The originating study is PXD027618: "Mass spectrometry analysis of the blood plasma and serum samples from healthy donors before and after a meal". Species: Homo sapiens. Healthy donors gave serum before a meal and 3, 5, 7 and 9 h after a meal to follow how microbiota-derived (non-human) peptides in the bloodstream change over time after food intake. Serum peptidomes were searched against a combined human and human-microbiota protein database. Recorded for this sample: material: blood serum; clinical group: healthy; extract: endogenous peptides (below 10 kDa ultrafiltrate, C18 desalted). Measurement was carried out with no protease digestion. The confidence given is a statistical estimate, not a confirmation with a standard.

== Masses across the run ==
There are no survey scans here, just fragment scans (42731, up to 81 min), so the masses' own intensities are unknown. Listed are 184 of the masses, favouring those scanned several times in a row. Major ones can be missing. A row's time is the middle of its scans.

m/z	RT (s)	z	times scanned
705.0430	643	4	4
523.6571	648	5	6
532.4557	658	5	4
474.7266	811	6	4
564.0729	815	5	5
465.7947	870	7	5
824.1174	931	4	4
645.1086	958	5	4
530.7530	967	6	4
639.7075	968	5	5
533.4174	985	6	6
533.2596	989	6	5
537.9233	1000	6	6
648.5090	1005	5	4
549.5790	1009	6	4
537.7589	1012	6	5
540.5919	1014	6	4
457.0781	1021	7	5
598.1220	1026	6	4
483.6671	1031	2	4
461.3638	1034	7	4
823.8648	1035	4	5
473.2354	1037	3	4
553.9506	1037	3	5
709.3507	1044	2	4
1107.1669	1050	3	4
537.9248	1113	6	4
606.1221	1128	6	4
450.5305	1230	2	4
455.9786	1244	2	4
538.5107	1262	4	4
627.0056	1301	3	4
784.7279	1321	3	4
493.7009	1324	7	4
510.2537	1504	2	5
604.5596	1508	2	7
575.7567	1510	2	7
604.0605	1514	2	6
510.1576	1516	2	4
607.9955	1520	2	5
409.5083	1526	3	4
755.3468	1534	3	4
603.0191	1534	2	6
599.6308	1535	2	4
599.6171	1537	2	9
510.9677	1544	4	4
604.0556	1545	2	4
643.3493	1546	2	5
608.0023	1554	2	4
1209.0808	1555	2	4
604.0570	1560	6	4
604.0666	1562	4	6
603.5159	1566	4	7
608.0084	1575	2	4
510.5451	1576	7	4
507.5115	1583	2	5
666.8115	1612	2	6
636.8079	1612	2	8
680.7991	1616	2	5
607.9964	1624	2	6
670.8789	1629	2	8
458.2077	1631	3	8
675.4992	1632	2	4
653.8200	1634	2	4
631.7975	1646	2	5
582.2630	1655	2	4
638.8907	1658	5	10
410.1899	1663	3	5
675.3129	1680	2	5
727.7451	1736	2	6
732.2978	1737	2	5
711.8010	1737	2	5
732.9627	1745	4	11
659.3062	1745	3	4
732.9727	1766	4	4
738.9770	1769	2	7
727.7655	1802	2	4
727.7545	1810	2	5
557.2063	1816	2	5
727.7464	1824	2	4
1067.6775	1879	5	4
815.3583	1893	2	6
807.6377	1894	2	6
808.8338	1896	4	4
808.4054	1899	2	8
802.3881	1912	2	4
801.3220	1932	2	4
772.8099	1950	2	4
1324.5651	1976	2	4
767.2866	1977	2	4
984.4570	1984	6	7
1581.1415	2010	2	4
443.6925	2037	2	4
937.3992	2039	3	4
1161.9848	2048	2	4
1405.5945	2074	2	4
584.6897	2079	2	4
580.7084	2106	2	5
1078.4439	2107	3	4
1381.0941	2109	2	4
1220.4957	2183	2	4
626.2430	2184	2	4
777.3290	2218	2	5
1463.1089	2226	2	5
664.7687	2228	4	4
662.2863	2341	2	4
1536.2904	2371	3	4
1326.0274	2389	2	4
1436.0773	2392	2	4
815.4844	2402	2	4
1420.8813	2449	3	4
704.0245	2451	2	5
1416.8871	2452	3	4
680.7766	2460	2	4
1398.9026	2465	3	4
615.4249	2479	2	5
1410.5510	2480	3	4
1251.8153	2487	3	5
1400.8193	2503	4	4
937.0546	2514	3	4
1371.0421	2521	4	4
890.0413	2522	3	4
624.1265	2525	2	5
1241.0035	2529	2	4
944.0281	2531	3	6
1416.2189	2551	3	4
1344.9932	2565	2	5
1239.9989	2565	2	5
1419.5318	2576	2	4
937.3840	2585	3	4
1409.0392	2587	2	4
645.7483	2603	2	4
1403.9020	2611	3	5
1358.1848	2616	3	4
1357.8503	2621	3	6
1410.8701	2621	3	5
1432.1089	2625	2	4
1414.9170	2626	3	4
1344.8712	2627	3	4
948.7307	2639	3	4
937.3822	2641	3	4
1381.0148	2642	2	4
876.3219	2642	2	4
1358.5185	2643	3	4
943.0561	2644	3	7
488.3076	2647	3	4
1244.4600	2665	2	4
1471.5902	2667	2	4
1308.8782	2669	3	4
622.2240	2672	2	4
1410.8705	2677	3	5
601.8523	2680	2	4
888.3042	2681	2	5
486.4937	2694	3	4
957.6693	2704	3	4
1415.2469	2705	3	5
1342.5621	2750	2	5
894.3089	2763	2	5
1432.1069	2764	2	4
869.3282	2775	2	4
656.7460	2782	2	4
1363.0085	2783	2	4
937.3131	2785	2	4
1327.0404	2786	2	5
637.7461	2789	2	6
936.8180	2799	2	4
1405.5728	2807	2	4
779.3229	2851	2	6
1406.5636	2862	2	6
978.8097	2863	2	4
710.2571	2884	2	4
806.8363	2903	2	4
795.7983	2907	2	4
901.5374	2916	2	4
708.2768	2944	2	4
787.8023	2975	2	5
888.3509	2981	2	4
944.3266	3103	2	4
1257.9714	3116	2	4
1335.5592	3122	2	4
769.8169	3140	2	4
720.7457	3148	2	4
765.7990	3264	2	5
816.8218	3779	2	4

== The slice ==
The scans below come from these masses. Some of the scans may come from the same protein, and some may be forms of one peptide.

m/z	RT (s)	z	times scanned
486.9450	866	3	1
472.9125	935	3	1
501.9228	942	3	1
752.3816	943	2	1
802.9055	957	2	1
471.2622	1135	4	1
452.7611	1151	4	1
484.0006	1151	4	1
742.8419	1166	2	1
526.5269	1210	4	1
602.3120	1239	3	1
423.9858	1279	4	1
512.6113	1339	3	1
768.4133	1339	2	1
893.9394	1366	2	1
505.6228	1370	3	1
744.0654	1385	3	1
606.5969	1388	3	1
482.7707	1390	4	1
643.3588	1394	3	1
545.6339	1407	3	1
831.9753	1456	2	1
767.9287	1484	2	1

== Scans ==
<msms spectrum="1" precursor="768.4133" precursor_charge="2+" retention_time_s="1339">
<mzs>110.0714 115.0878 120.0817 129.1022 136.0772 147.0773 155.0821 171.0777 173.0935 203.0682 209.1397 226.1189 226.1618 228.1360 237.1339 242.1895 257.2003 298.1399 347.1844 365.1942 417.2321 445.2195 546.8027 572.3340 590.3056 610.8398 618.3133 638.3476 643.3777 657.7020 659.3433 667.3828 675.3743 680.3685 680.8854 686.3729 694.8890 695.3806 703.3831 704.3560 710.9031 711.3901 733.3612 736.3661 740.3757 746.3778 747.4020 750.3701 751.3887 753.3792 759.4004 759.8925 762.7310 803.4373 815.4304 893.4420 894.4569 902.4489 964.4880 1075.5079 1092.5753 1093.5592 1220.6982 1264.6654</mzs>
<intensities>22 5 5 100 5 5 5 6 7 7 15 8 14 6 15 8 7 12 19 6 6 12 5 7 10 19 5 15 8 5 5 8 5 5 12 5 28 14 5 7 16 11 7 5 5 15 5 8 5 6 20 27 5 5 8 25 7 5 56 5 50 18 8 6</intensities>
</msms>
Rank 1: DSLKKAFSRQNIE (99%)
Source protein: Caveolae-associated protein 2 (CAVIN2, O95810)
Fragment annotation:
120.0817 → immonium F
203.0682 → b2
228.1360 → int. NI
298.1399 → b3-H2O
546.8027 → y9++
572.3340 → b5
610.8398 → y10++
638.3476 → b11++
643.3777 → b6
659.3433 → y5
667.3828 → y11++
686.3729 → b12-NH3++
694.8890 → b12++
710.9031 → y12++
746.3778 → y6
759.4004 → parent-H2O++
759.8925 → parent-NH3++
893.4420 → y7
964.4880 → y8
1092.5753 → y9
1220.6982 → y10

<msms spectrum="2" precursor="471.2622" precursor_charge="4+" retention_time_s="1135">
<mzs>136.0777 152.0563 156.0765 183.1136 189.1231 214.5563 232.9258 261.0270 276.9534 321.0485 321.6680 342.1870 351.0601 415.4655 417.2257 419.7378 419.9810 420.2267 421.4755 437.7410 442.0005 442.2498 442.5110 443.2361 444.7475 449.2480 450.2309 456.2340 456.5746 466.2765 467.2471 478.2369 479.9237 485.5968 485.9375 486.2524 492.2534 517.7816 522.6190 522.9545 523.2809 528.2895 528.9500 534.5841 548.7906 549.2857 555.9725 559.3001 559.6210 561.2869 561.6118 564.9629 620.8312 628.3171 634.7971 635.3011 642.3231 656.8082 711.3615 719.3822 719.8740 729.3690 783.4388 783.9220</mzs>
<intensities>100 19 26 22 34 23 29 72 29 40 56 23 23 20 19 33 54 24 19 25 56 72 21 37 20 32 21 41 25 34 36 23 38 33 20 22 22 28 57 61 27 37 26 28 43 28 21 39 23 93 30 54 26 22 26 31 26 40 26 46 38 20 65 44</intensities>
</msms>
Rank 1: RQGKGDSPEARALAKQVA (90%)
Source protein: Vinculin (VCL, P18206)
Fragment annotation:
189.1231 → y2
321.6680 → b6++
342.1870 → b3
478.2369 → b9++
479.9237 → b14+++
522.6190 → b15+++
522.9545 → b15+++ isotope
642.3231 → b6
711.3615 → b7-H2O
719.3822 → b14++
729.3690 → b7
783.4388 → b15++

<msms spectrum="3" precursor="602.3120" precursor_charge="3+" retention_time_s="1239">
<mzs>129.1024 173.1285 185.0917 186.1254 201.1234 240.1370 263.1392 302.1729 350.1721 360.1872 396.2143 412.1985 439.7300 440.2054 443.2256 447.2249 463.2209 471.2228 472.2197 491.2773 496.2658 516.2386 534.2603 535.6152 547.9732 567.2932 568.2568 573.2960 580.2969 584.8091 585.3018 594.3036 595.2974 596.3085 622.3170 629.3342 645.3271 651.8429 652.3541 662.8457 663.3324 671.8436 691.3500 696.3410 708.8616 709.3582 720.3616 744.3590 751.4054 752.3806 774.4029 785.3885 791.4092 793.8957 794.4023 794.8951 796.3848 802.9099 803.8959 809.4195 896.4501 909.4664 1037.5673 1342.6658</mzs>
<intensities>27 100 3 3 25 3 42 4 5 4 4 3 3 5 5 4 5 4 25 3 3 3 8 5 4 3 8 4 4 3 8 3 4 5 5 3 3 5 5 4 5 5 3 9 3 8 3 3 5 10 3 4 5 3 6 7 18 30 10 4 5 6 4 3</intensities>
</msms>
Rank 1: SLTSNHQKISSGKSSPF (99%)
Source protein: Caveolae-associated protein 2 (CAVIN2, O95810)
Fragment annotation:
173.1285 → a2
185.0917 → int. SP
186.1254 → int. GK
201.1234 → b2
263.1392 → y2
302.1729 → b3
350.1721 → y3
360.1872 → int. SSGK
439.7300 → b8-H2O++
496.2658 → b9-H2O++
596.3085 → parent-H2O+++
622.3170 → y6
651.8429 → y12++
691.3500 → y7-H2O
708.8616 → y13++
709.3582 → y7
752.3806 → y14++
793.8957 → y15-H2O++
794.4023 → y15-NH3++
796.3848 → y8
802.9099 → y15++
896.4501 → b8
909.4664 → y9
1037.5673 → y10

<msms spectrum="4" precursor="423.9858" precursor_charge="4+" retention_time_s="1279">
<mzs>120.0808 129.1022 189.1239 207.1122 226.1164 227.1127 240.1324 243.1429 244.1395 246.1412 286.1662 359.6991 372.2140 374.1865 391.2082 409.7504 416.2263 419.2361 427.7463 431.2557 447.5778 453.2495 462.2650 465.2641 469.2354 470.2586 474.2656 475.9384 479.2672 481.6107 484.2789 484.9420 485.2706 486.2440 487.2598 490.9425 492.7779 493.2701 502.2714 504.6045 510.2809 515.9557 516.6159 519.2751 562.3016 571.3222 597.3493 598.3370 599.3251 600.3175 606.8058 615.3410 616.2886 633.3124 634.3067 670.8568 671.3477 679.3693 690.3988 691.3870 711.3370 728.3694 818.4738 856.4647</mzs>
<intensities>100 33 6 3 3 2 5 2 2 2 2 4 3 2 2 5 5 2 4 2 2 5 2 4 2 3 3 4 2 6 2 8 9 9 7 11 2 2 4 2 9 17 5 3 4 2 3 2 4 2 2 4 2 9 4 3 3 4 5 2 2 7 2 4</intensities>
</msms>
Rank 1: FSRQNIEKKMNKLG (99%)
Source protein: Caveolae-associated protein 2 (CAVIN2, O95810)
Fragment annotation:
120.0808 → immonium F
189.1239 → y2
207.1122 → a2
244.1395 → int. SR
374.1865 → b3-NH3
391.2082 → b3
409.7504 → y7++
431.2557 → y4
465.2641 → y8-H2O++
474.2656 → y8++
485.2706 → int. NIEK
486.2440 → int. SRQN
493.2701 → b8-H2O++
502.2714 → b8++
515.9557 → y13+++
519.2751 → b4
562.3016 → y5
616.2886 → b5-NH3
633.3124 → b5
690.3988 → y6

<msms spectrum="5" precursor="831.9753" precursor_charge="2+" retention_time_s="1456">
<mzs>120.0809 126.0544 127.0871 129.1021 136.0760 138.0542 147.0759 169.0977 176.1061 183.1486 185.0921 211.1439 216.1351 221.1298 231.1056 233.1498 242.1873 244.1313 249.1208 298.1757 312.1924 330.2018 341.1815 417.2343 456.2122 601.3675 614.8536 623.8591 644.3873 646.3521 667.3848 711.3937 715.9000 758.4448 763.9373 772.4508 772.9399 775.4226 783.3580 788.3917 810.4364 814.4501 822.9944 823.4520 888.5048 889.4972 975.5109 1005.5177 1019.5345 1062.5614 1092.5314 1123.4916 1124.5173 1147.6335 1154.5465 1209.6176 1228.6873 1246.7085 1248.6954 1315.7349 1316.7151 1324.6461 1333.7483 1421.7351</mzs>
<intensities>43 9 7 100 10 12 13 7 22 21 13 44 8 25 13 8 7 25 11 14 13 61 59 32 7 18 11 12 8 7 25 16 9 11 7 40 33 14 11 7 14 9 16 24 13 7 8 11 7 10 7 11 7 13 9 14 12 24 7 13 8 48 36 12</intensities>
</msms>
Rank 1: KISSGKSSPFKVSPLT (99%)
Source protein: Caveolae-associated protein 2 (CAVIN2, O95810)
Fragment annotation:
120.0809 → immonium F
183.1486 → int. PL-CO
185.0921 → int. SP
211.1439 → int. PL
216.1351 → int. KS
233.1498 → y2
242.1873 → b2
298.1757 → int. SPL
312.1924 → b3-NH3
330.2018 → y3
417.2343 → y4
601.3675 → b6
614.8536 → b12-H2O++
623.8591 → b12++
644.3873 → y6
667.3848 → b13++
711.3937 → y14++
715.9000 → b14++
763.9373 → b15-NH3++
772.4508 → b15++
775.4226 → b8
823.4520 → parent-NH3++
888.5048 → y8
1019.5345 → b10
1147.6335 → b11
1228.6873 → b12-H2O
1246.7085 → b12
1315.7349 → b13-H2O
1316.7151 → b13-NH3
1333.7483 → b13
1421.7351 → y14

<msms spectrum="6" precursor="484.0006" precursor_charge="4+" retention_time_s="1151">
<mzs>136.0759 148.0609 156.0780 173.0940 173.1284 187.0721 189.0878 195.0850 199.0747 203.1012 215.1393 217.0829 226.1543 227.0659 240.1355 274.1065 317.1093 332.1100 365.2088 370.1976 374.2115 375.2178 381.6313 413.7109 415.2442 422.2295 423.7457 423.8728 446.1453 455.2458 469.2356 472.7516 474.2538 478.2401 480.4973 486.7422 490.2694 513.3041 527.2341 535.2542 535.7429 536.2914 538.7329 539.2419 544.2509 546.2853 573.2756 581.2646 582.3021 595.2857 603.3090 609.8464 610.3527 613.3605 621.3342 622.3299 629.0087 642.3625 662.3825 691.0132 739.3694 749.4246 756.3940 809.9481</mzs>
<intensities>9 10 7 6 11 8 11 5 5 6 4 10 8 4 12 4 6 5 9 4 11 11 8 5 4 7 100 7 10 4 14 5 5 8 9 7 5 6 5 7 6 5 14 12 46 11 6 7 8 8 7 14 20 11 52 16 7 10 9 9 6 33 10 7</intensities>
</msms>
Rank 1: KREVENSEDPKFREAV (99%)
Source protein: Vinculin (VCL, P18206)
Fragment annotation:
189.0878 → int. SE-CO
217.0829 → int. SE
226.1543 → int. PK
332.1100 → int. SED
370.1976 → b6-NH3++
375.2178 → y6++
413.7109 → b7-NH3++
423.7457 → y7++
472.7516 → y8-NH3++
486.7422 → b8++
513.3041 → b4
535.2542 → b9-H2O++
535.7429 → b9-NH3++
544.2509 → b9++
582.3021 → b14+++
621.3342 → y5
642.3625 → b5
739.3694 → b6-NH3
749.4246 → y6
756.3940 → b6

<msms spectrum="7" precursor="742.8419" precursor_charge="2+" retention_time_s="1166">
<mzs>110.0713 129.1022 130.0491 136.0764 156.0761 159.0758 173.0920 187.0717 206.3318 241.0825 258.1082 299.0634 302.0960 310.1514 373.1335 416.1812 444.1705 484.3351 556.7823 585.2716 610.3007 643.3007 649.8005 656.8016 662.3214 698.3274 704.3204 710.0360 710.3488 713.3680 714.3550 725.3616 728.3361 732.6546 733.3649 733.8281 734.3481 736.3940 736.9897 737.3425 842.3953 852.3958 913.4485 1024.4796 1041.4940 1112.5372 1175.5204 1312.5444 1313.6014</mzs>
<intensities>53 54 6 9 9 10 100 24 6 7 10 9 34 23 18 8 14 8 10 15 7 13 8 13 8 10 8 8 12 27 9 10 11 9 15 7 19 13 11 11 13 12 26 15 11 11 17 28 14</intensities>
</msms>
Rank 1: GEDAAQAEKFQHPG (99%)
Source protein: Caveolae-associated protein 2 (CAVIN2, O95810)
Fragment annotation:
110.0713 → immonium H
159.0758 → a2
173.0920 → y2
187.0717 → b2
258.1082 → int. DAA
302.0960 → b3
310.1514 → y3
373.1335 → b4
444.1705 → b5
556.7823 → y10++
585.2716 → y5
649.8005 → y12++
656.8016 → b12++
713.3680 → y6
733.8281 → parent-H2O++
842.3953 → y7
913.4485 → y8
1024.4796 → y9-NH3
1041.4940 → y9
1112.5372 → y10
1175.5204 → b11

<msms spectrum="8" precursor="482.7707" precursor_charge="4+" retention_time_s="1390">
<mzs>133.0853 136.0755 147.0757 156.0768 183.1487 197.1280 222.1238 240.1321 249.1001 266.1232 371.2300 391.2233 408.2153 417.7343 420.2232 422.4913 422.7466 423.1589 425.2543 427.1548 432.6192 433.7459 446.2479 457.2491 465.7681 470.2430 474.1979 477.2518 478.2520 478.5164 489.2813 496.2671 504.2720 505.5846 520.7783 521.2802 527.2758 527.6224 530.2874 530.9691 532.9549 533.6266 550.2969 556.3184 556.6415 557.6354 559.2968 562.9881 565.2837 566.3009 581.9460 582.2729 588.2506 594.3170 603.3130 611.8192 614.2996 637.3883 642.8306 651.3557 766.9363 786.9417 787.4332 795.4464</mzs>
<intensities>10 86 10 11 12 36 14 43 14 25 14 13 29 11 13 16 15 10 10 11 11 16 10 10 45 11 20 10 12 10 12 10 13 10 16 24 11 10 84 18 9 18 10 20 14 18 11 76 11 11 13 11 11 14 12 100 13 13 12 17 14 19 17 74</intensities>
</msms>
Rank 1: HQKISSGKSSPFKVSPLT (90%)
Source protein: Caveolae-associated protein 2 (CAVIN2, O95810)
Fragment annotation:
249.1001 → b2-NH3
266.1232 → b2
433.7459 → b8++
478.5164 → parent-NH3++++
520.7783 → b10++
533.6266 → b15+++

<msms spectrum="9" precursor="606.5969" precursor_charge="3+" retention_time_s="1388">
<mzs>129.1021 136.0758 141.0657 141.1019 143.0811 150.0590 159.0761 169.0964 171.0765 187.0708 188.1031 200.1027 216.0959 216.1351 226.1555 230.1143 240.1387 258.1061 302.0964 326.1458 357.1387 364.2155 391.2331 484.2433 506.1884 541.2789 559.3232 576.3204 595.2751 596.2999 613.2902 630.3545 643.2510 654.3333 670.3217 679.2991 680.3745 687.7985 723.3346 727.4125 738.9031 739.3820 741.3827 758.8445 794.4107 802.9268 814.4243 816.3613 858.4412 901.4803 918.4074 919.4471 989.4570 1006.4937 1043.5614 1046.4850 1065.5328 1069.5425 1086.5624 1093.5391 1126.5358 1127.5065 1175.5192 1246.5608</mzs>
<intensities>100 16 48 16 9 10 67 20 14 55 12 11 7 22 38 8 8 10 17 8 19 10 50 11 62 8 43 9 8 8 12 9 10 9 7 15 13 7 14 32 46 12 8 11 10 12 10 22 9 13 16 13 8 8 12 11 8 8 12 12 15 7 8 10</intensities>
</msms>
Compared with scan 7, the neutral mass is about 333.10 Da heavier. Recurring here: scan 7's b2, b3 and b11. Shifted by that mass, divided by the ion's charge: scan 7's y2 to 506.1884 (y5 here), y3 to 643.2510 (y6 here), y6 to 1046.4850 (y9 here), y8 to 1246.5608 (y11 here), y10++ to 723.3346 (y13++ here).
Rank 1: GEDAAQAEKFQHPGSDM (99%)
Source protein: Caveolae-associated protein 2 (CAVIN2, O95810)
Fragment annotation:
150.0590 → y1
159.0761 → a2
187.0708 → b2
258.1061 → int. DAA
302.0964 → b3
357.1387 → int. PGSD
506.1884 → y5
643.2510 → y6
679.2991 → y12-NH3++
687.7985 → y12++
723.3346 → y13++
758.8445 → y14++
816.3613 → y15++
1046.4850 → y9
1175.5192 → b11
1246.5608 → y11

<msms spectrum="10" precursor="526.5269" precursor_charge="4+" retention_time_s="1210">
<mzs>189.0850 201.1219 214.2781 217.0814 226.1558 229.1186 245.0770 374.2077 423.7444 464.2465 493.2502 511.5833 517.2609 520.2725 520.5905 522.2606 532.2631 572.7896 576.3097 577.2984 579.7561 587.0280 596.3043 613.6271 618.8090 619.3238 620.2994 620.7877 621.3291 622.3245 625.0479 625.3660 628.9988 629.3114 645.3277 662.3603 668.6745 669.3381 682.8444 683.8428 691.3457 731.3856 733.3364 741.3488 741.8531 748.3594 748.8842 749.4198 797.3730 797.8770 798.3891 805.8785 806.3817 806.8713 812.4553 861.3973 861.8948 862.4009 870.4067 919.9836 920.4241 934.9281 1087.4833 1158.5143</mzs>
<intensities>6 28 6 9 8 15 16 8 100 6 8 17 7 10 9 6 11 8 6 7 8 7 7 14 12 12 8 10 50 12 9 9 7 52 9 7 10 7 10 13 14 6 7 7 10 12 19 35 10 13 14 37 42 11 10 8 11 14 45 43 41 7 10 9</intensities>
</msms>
Compared with scan 6, the neutral mass is about 170.11 Da heavier. Recurring here: scan 6's y5, y6 and y7++. Moved by the same mass, divided by the ion's charge: scan 6's b5 to 812.4553 (b7 here), b9++ to 629.3114 (b11++ here).
Rank 1: VAKREVENSEDPKFREAV (90%)
Source protein: Vinculin (VCL, P18206)
Fragment annotation:
229.1186 → y4-NH3++
423.7444 → y7++
522.2606 → parent-NH3++++
620.2994 → b11-H2O++
620.7877 → b11-NH3++
621.3291 → y5
629.3114 → b11++
668.6745 → y17+++
749.4198 → y6
812.4553 → b7

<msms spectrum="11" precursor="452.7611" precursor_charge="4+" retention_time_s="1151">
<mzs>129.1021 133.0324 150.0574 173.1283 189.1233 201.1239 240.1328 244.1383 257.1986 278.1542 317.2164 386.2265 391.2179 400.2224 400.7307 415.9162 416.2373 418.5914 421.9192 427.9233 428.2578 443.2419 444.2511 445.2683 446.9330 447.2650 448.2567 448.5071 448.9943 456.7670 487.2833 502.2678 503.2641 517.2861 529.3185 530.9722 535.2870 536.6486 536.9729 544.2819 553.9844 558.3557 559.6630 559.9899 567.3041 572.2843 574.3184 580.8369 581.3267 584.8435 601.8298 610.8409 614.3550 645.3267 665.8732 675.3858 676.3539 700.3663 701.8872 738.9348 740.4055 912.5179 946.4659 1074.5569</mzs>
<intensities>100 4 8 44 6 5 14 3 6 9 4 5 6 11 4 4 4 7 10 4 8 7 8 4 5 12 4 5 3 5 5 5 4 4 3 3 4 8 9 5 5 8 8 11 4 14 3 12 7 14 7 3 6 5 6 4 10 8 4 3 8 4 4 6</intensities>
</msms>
Rank 1: SLKKAFSRQNIEKKM (99%)
Source protein: Caveolae-associated protein 2 (CAVIN2, O95810)
Fragment annotation:
150.0574 → y1
173.1283 → a2
201.1239 → b2
278.1542 → y2
448.2567 → parent-H2O++++
448.5071 → parent-NH3++++
517.2861 → y4-H2O
535.2870 → y4
536.6486 → y13+++
567.3041 → y9++
580.8369 → b10++
676.3539 → y11++
701.8872 → b12++
740.4055 → y12++

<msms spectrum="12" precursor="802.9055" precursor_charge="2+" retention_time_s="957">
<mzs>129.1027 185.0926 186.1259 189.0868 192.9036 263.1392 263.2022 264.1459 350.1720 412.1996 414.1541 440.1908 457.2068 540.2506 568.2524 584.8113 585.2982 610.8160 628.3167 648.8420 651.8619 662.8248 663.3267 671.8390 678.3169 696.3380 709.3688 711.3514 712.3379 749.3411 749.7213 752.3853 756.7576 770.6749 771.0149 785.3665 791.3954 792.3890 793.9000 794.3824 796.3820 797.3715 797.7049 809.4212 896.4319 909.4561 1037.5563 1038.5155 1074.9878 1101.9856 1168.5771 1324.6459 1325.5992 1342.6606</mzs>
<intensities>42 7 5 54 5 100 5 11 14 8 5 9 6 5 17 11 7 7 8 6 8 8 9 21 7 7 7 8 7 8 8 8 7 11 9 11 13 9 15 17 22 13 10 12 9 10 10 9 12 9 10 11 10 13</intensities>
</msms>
Against scan 3, the neutral mass is about 200.12 Da lighter. The peaks in common include scan 3's y2, y3, y8, y9, y10 and y14++. Moved by the same mass: scan 3's b8 to 696.3380 (b6 here).
Rank 1: TSNHQKISSGKSSPF (99%)
Source protein: Caveolae-associated protein 2 (CAVIN2, O95810)
Fragment annotation:
185.0926 → int. SP
189.0868 → b2
263.1392 → y2
350.1720 → y3
440.1908 → b4
540.2506 → a5
568.2524 → b5
584.8113 → b11++
628.3167 → b12++
662.8248 → b13-H2O++
663.3267 → b13-NH3++
671.8390 → b13++
696.3380 → b6
711.3514 → b14-H2O++
752.3853 → y14++
792.3890 → b7-NH3
793.9000 → parent-H2O++
794.3824 → parent-NH3++
796.3820 → y8
809.4212 → b7
909.4561 → y9
1037.5563 → y10
1324.6459 → b13-H2O
1342.6606 → b13

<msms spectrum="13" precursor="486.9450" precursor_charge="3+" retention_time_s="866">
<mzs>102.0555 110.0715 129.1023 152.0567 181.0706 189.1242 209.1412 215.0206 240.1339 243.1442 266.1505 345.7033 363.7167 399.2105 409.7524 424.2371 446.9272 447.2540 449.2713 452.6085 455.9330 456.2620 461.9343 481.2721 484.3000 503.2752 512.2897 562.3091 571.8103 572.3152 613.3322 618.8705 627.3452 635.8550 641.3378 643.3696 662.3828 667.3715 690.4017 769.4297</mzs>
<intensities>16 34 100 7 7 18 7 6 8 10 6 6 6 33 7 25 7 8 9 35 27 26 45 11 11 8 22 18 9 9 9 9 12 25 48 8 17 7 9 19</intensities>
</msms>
Compared with scan 4, this peptide measures about 234.10 Da lighter. Shared peaks include that scan's y2, y5, y6 and y7++. Shifted by that mass: that scan's b5 to 399.2105 (b3 here).
Rank 1: RQNIEKKMNKLG (99%)
Source protein: Caveolae-associated protein 2 (CAVIN2, O95810)
Fragment annotation:
102.0555 → immonium E
189.1242 → y2
345.7033 → y6++
399.2105 → b3
409.7524 → y7++
449.2713 → b7++
481.2721 → parent-NH3+++
484.3000 → a4
512.2897 → b4
562.3091 → y5
571.8103 → b9++
572.3152 → b9++ isotope
627.3452 → b10-NH3++
635.8550 → b10++
641.3378 → b5
690.4017 → y6
769.4297 → b6

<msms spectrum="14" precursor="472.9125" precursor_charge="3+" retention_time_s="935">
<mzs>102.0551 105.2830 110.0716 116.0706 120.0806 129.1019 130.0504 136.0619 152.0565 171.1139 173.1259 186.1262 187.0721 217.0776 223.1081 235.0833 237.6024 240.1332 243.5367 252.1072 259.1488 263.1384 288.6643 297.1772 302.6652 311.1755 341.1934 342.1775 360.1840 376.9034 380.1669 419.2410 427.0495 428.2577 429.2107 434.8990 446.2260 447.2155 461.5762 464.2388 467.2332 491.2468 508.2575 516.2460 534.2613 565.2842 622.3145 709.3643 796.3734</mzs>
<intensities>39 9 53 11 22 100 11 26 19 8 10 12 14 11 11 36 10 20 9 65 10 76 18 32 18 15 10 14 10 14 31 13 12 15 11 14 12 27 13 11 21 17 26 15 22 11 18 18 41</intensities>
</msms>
Compared with scan 12, this peptide measures about 188.08 Da lighter. The peaks in common include scan 12's y2 and y8. Moved by the same mass: scan 12's b4 to 252.1072 (b2 here), b5 to 380.1669 (b3 here), b6 to 508.2575 (b4 here).
Rank 1: NHQKISSGKSSPF (99%)
Source protein: Caveolae-associated protein 2 (CAVIN2, O95810)
Fragment annotation:
110.0716 → immonium H
120.0806 → immonium F
235.0833 → b2-NH3
252.1072 → b2
263.1384 → y2
302.6652 → b5-NH3++
311.1755 → b5++
360.1840 → int. SSGK
380.1669 → b3
434.8990 → y12+++
446.2260 → y9-H2O++
467.2332 → parent-NH3+++
508.2575 → b4
565.2842 → y5
622.3145 → y6
709.3643 → y7
796.3734 → y8

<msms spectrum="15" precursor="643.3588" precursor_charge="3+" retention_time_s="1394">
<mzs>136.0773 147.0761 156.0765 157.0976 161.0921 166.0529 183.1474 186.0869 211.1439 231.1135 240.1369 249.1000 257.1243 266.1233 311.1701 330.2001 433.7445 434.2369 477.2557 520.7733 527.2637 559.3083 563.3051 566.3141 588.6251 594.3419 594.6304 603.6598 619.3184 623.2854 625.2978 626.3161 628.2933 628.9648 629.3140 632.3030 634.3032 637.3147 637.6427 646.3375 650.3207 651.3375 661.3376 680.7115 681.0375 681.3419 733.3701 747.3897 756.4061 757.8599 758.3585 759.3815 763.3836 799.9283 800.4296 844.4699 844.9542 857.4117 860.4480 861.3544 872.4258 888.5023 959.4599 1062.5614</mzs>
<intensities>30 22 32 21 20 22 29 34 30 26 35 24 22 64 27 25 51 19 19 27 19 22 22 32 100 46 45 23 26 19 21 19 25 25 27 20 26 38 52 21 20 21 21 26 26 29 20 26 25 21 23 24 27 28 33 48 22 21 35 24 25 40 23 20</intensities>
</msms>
Same neutral mass as scan 8, in a different charge state and at about the same time. Recurring here: scan 8's b2, b8++ and b10++.
Rank 1: HQKISSGKSSPFKVSPLT (90%)
Source protein: Caveolae-associated protein 2 (CAVIN2, O95810)
Fragment annotation:
249.1000 → b2-NH3
266.1233 → b2
330.2001 → y3
433.7445 → b8++
477.2557 → b9++
520.7733 → b10++
594.3419 → b5
756.4061 → b14++
799.9283 → b15++
800.4296 → b15++ isotope
888.5023 → y8
1062.5614 → y10

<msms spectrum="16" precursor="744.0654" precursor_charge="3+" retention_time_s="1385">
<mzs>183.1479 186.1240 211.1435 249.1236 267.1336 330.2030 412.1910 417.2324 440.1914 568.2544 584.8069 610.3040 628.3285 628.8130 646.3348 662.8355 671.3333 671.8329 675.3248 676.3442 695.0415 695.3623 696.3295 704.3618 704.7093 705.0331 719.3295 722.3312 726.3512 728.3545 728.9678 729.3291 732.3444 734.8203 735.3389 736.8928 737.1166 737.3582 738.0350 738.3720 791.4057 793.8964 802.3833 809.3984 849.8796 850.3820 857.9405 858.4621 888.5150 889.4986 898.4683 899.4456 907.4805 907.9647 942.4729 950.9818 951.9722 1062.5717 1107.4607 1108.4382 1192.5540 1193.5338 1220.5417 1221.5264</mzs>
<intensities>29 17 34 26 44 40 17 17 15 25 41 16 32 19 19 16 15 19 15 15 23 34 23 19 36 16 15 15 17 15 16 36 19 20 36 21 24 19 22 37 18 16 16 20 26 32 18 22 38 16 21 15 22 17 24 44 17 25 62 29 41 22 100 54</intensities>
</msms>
Relative to scan 15, this peptide measures about 302.12 Da heavier. Recurring here: that scan's y3, y8 and y10. Moved by the same mass, divided by the ion's charge: scan 15's b2 to 568.2544 (b5 here), b8++ to 584.8069 (b11++ here), b9++ to 628.3285 (b12++ here), b10++ to 671.8329 (b13++ here), b14++ to 907.4805 (b17++ here).
Rank 1: TSNHQKISSGKSSPFKVSPLT (99%)
Source protein: Caveolae-associated protein 2 (CAVIN2, O95810)
Fragment annotation:
330.2030 → y3
412.1910 → a4
417.2324 → y4
440.1914 → b4
568.2544 → b5
584.8069 → b11++
628.3285 → b12++
662.8355 → b13-H2O++
671.8329 → b13++
696.3295 → b6
791.4057 → b7-H2O
793.8964 → b15++
857.9405 → b16++
888.5150 → y8
898.4683 → b17-H2O++
907.4805 → b17++
942.4729 → b18-NH3++
950.9818 → b18++
1062.5717 → y10

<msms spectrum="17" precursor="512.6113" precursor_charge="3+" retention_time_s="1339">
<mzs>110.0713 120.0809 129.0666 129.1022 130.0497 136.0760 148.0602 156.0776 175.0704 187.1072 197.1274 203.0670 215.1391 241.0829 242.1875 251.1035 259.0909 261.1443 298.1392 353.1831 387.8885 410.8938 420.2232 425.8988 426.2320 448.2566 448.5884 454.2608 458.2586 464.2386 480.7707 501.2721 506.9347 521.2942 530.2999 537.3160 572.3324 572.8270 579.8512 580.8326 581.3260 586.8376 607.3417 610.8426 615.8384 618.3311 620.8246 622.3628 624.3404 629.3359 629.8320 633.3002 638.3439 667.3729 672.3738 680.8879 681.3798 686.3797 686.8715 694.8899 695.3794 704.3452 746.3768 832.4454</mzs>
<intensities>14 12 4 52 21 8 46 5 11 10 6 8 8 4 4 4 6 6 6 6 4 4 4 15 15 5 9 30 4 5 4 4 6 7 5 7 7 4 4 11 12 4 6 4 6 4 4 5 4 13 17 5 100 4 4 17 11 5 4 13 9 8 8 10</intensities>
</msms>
Same neutral mass as scan 1, in a different charge state and at about the same time. Recurring here: that scan's b2, b5, b11++, b12++, y6, y10++ and y11++.
Rank 1: DSLKKAFSRQNIE (99%)
Source protein: Caveolae-associated protein 2 (CAVIN2, O95810)
Fragment annotation:
120.0809 → immonium F
130.0497 → y1-H2O
148.0602 → y1
175.0704 → a2
203.0670 → b2
242.1875 → int. LK
261.1443 → y2
298.1392 → b3-H2O
426.2320 → b4-H2O
506.9347 → parent-NH3+++
572.3324 → b5
581.3260 → b10++
610.8426 → y10++
629.3359 → b11-H2O++
629.8320 → b11-NH3++
638.3439 → b11++
667.3729 → y11++
686.3797 → b12-NH3++
694.8899 → b12++
746.3768 → y6

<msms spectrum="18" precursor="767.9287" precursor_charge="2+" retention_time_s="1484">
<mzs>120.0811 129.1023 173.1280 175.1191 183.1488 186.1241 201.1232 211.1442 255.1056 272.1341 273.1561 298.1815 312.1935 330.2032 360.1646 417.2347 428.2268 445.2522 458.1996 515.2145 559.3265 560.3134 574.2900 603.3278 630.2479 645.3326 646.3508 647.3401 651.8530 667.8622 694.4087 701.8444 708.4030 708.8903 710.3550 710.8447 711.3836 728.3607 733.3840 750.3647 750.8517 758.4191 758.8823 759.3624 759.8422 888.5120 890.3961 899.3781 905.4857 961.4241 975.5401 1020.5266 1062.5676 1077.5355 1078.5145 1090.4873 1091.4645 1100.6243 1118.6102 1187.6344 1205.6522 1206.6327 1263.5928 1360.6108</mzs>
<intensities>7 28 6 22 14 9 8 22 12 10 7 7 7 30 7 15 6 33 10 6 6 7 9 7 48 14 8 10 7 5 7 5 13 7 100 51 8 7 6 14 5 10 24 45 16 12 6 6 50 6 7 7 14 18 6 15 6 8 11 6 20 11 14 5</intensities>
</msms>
Relative to scan 5, this peptide measures about 128.09 Da lighter. The peaks in common include scan 5's y3, y4, y8 and y14++. Moved by the same mass, divided by the ion's charge: that scan's b8 to 647.3401 (b7 here), b12 to 1118.6102 (b11 here), b13 to 1205.6522 (b12 here), b13++ to 603.3278 (b12++ here), b14++ to 651.8530 (b13++ here).
Rank 1: ISSGKSSPFKVSPLT (99%)
Source protein: Caveolae-associated protein 2 (CAVIN2, O95810)
Fragment annotation:
120.0811 → immonium F
173.1280 → a2
201.1232 → b2
273.1561 → int. SGK
312.1935 → y3-H2O
330.2032 → y3
417.2347 → y4
559.3265 → int. PFKVS
560.3134 → b6
603.3278 → b12++
647.3401 → b7
651.8530 → b13++
667.8622 → y13++
708.4030 → b14++
711.3836 → y14++
888.5120 → y8
975.5401 → y9
1062.5676 → y10
1100.6243 → b11-H2O
1118.6102 → b11
1187.6344 → b12-H2O
1205.6522 → b12
Further peaks fit a co-eluting peptide: ADSGEGDFLAEGGGVR, charge 2, m/z 768.85; its peaks: y1 175.1191, y5 445.2522, y6 574.2900, y7 645.3326, y8 758.4191, y9 905.4857, y11 1077.5355, y13 1263.5928

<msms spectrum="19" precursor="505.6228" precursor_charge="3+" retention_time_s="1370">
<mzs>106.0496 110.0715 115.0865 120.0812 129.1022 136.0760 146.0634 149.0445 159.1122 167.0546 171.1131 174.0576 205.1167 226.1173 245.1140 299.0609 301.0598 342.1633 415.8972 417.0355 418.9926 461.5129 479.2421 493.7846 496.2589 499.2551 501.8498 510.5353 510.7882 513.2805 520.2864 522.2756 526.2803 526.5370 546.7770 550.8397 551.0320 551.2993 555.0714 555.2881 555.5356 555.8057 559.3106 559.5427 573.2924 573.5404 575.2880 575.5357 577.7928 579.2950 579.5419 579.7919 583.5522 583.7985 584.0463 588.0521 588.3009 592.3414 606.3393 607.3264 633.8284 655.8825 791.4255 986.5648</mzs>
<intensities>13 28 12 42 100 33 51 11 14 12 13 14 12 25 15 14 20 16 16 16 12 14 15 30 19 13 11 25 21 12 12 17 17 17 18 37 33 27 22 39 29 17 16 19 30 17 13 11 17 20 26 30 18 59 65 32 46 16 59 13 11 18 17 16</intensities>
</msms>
Rank 1: SVKTARELTPQVVS (85%)
Source protein: Vinculin (VCL, P18206)
Fragment annotation:
106.0496 → y1
159.1122 → a2
205.1167 → y2
493.7846 → b9++
606.3393 → b11++
655.8825 → b12++
986.5648 → b9

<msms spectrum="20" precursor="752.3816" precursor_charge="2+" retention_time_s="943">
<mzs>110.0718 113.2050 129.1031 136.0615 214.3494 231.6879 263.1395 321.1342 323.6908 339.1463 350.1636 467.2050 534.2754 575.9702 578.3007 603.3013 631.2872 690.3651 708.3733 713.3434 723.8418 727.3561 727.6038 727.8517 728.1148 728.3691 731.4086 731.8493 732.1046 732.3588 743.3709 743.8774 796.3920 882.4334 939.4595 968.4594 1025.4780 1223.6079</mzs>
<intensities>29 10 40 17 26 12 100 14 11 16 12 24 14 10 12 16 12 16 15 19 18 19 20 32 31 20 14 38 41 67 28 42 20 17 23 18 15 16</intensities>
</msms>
Against scan 14, the neutral mass is about 87.03 Da heavier. Recurring here: scan 14's y2 and y8. Moved by the same mass: that scan's b2 to 339.1463 (b3 here), b3 to 467.2050 (b4 here).
Rank 1: SNHQKISSGKSSPF (99%)
Source protein: Caveolae-associated protein 2 (CAVIN2, O95810)
Fragment annotation:
110.0718 → immonium H
263.1395 → y2
321.1342 → b3-H2O
339.1463 → b3
467.2050 → b4
534.2754 → b10++
690.3651 → b6-H2O
708.3733 → b6
743.3709 → parent-H2O++
743.8774 → parent-NH3++
796.3920 → y8
882.4334 → b8
939.4595 → b9
1223.6079 → b12-H2O

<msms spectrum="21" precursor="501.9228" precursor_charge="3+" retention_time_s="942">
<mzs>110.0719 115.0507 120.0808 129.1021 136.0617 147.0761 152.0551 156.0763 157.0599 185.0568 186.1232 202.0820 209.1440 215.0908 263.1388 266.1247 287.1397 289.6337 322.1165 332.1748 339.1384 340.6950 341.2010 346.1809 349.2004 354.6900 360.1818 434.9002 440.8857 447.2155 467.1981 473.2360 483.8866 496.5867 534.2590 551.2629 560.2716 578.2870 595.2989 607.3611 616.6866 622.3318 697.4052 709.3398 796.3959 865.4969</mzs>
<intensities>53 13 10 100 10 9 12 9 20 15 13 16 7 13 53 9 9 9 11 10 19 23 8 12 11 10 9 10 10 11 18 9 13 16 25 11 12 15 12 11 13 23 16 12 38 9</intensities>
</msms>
Same neutral mass as scan 20, at another charge and at about the same time. The peaks in common include that scan's b3, b4, y2 and y8.
Rank 1: SNHQKISSGKSSPF (99%)
Source protein: Caveolae-associated protein 2 (CAVIN2, O95810)
Fragment annotation:
110.0719 → immonium H
120.0808 → immonium F
185.0568 → b2-NH3
202.0820 → b2
263.1388 → y2
289.6337 → b5-NH3++
322.1165 → b3-NH3
339.1384 → b3
346.1809 → b6-NH3++
354.6900 → b6++
434.9002 → y12+++
467.1981 → b4
595.2989 → b5
622.3318 → y6
709.3398 → y7
796.3959 → y8

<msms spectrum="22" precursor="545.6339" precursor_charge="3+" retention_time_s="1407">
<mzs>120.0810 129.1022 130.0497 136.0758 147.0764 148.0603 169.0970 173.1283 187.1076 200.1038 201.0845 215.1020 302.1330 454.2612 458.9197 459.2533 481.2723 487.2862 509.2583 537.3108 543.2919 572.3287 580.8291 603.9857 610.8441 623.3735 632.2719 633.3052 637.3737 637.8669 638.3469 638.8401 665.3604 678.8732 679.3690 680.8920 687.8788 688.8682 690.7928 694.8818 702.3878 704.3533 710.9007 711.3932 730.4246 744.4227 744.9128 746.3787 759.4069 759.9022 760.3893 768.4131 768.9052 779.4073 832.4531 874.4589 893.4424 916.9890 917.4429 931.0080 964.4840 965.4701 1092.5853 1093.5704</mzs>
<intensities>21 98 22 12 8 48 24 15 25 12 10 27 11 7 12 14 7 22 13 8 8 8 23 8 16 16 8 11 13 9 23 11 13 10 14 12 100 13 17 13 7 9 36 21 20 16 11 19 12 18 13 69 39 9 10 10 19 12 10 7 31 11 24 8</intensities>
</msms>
Compared with scan 17, the neutral mass is about 99.07 Da heavier. Shared peaks include that scan's y1, y6 and y10++. Moved by the same mass, divided by the ion's charge: that scan's b2 to 302.1330 (b3 here), b11++ to 687.8788 (b12++ here), b12++ to 744.4227 (b13++ here).
Rank 1: VDSLKKAFSRQNIE (99%)
Source protein: Caveolae-associated protein 2 (CAVIN2, O95810)
Fragment annotation:
120.0810 → immonium F
130.0497 → y1-H2O
148.0603 → y1
187.1076 → a2
215.1020 → b2
302.1330 → b3
610.8441 → y10++
678.8732 → b12-H2O++
679.3690 → b12-NH3++
687.8788 → b12++
702.3878 → y12-NH3++
710.9007 → y12++
744.4227 → b13++
746.3787 → y6
759.4069 → y13-H2O++
759.9022 → y13-NH3++
768.4131 → y13++
893.4424 → y7
964.4840 → y8
1092.5853 → y9

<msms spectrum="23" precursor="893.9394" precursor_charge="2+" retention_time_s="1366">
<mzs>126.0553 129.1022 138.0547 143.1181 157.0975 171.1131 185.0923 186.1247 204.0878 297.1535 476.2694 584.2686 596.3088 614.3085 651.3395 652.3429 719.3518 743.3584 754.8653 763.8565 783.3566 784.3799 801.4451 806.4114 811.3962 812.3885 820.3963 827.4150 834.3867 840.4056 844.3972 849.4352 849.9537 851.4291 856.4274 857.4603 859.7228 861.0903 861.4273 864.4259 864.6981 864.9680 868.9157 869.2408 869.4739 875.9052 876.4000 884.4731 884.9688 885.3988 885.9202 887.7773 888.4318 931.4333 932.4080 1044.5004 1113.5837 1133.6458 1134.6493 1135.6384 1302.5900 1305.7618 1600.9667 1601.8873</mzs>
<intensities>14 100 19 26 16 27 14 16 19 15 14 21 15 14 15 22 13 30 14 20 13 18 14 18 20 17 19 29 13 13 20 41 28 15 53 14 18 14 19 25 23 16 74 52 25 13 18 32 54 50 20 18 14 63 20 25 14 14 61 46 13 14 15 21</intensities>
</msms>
Rank 1: AVEGKEELPDENKSLE (99%)
Source protein: Caveolae-associated protein 2 (CAVIN2, O95810)
Fragment annotation:
143.1181 → a2
171.1131 → b2
476.2694 → y4
596.3088 → b6-H2O
614.3085 → b6
719.3518 → y6
743.3584 → b7
754.8653 → b14-H2O++
763.8565 → b14++
811.3962 → b15-H2O++
820.3963 → b15++
834.3867 → y7
856.4274 → b8
931.4333 → y8
1044.5004 → y9
1302.5900 → y11

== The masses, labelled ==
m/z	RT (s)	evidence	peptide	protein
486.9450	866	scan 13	RQNIEKKMNKLG	CAVIN2
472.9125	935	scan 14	NHQKISSGKSSPF	CAVIN2
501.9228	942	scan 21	SNHQKISSGKSSPF	CAVIN2
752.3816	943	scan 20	SNHQKISSGKSSPF	CAVIN2
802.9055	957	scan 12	TSNHQKISSGKSSPF	CAVIN2
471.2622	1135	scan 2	RQGKGDSPEARALAKQVA	VCL
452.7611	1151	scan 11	SLKKAFSRQNIEKKM	CAVIN2
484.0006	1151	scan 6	KREVENSEDPKFREAV	VCL
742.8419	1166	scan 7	GEDAAQAEKFQHPG	CAVIN2
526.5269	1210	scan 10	VAKREVENSEDPKFREAV	VCL
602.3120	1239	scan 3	SLTSNHQKISSGKSSPF	CAVIN2
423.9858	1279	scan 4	FSRQNIEKKMNKLG	CAVIN2
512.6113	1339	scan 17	DSLKKAFSRQNIE	CAVIN2
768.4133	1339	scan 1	DSLKKAFSRQNIE	CAVIN2
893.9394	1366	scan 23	AVEGKEELPDENKSLE	CAVIN2
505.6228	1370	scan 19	SVKTARELTPQVVS	VCL
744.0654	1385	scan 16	TSNHQKISSGKSSPFKVSPLT	CAVIN2
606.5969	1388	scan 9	GEDAAQAEKFQHPGSDM	CAVIN2
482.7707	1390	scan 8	HQKISSGKSSPFKVSPLT	CAVIN2
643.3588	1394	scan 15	HQKISSGKSSPFKVSPLT	CAVIN2
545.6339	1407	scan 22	VDSLKKAFSRQNIE	CAVIN2
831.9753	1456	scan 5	KISSGKSSPFKVSPLT	CAVIN2
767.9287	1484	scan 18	ISSGKSSPFKVSPLT	CAVIN2

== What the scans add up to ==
- Scans 1, 3, 4, 5, 7, 8, 9, 11, 12, 13, 14, 15, 16, 17, 18, 20, 21, 22 and 23: 16 peptides of Caveolae-associated protein 2 (CAVIN2, O95810). These scans cover residues 2-18, 179-194, 239-259 and 274-296 of its 425 residues.
- Scans 2, 6, 10 and 19: 4 peptides of Vinculin (VCL, P18206). These scans cover residues 450-467, 664-677 and 766-783 of its 1134 residues.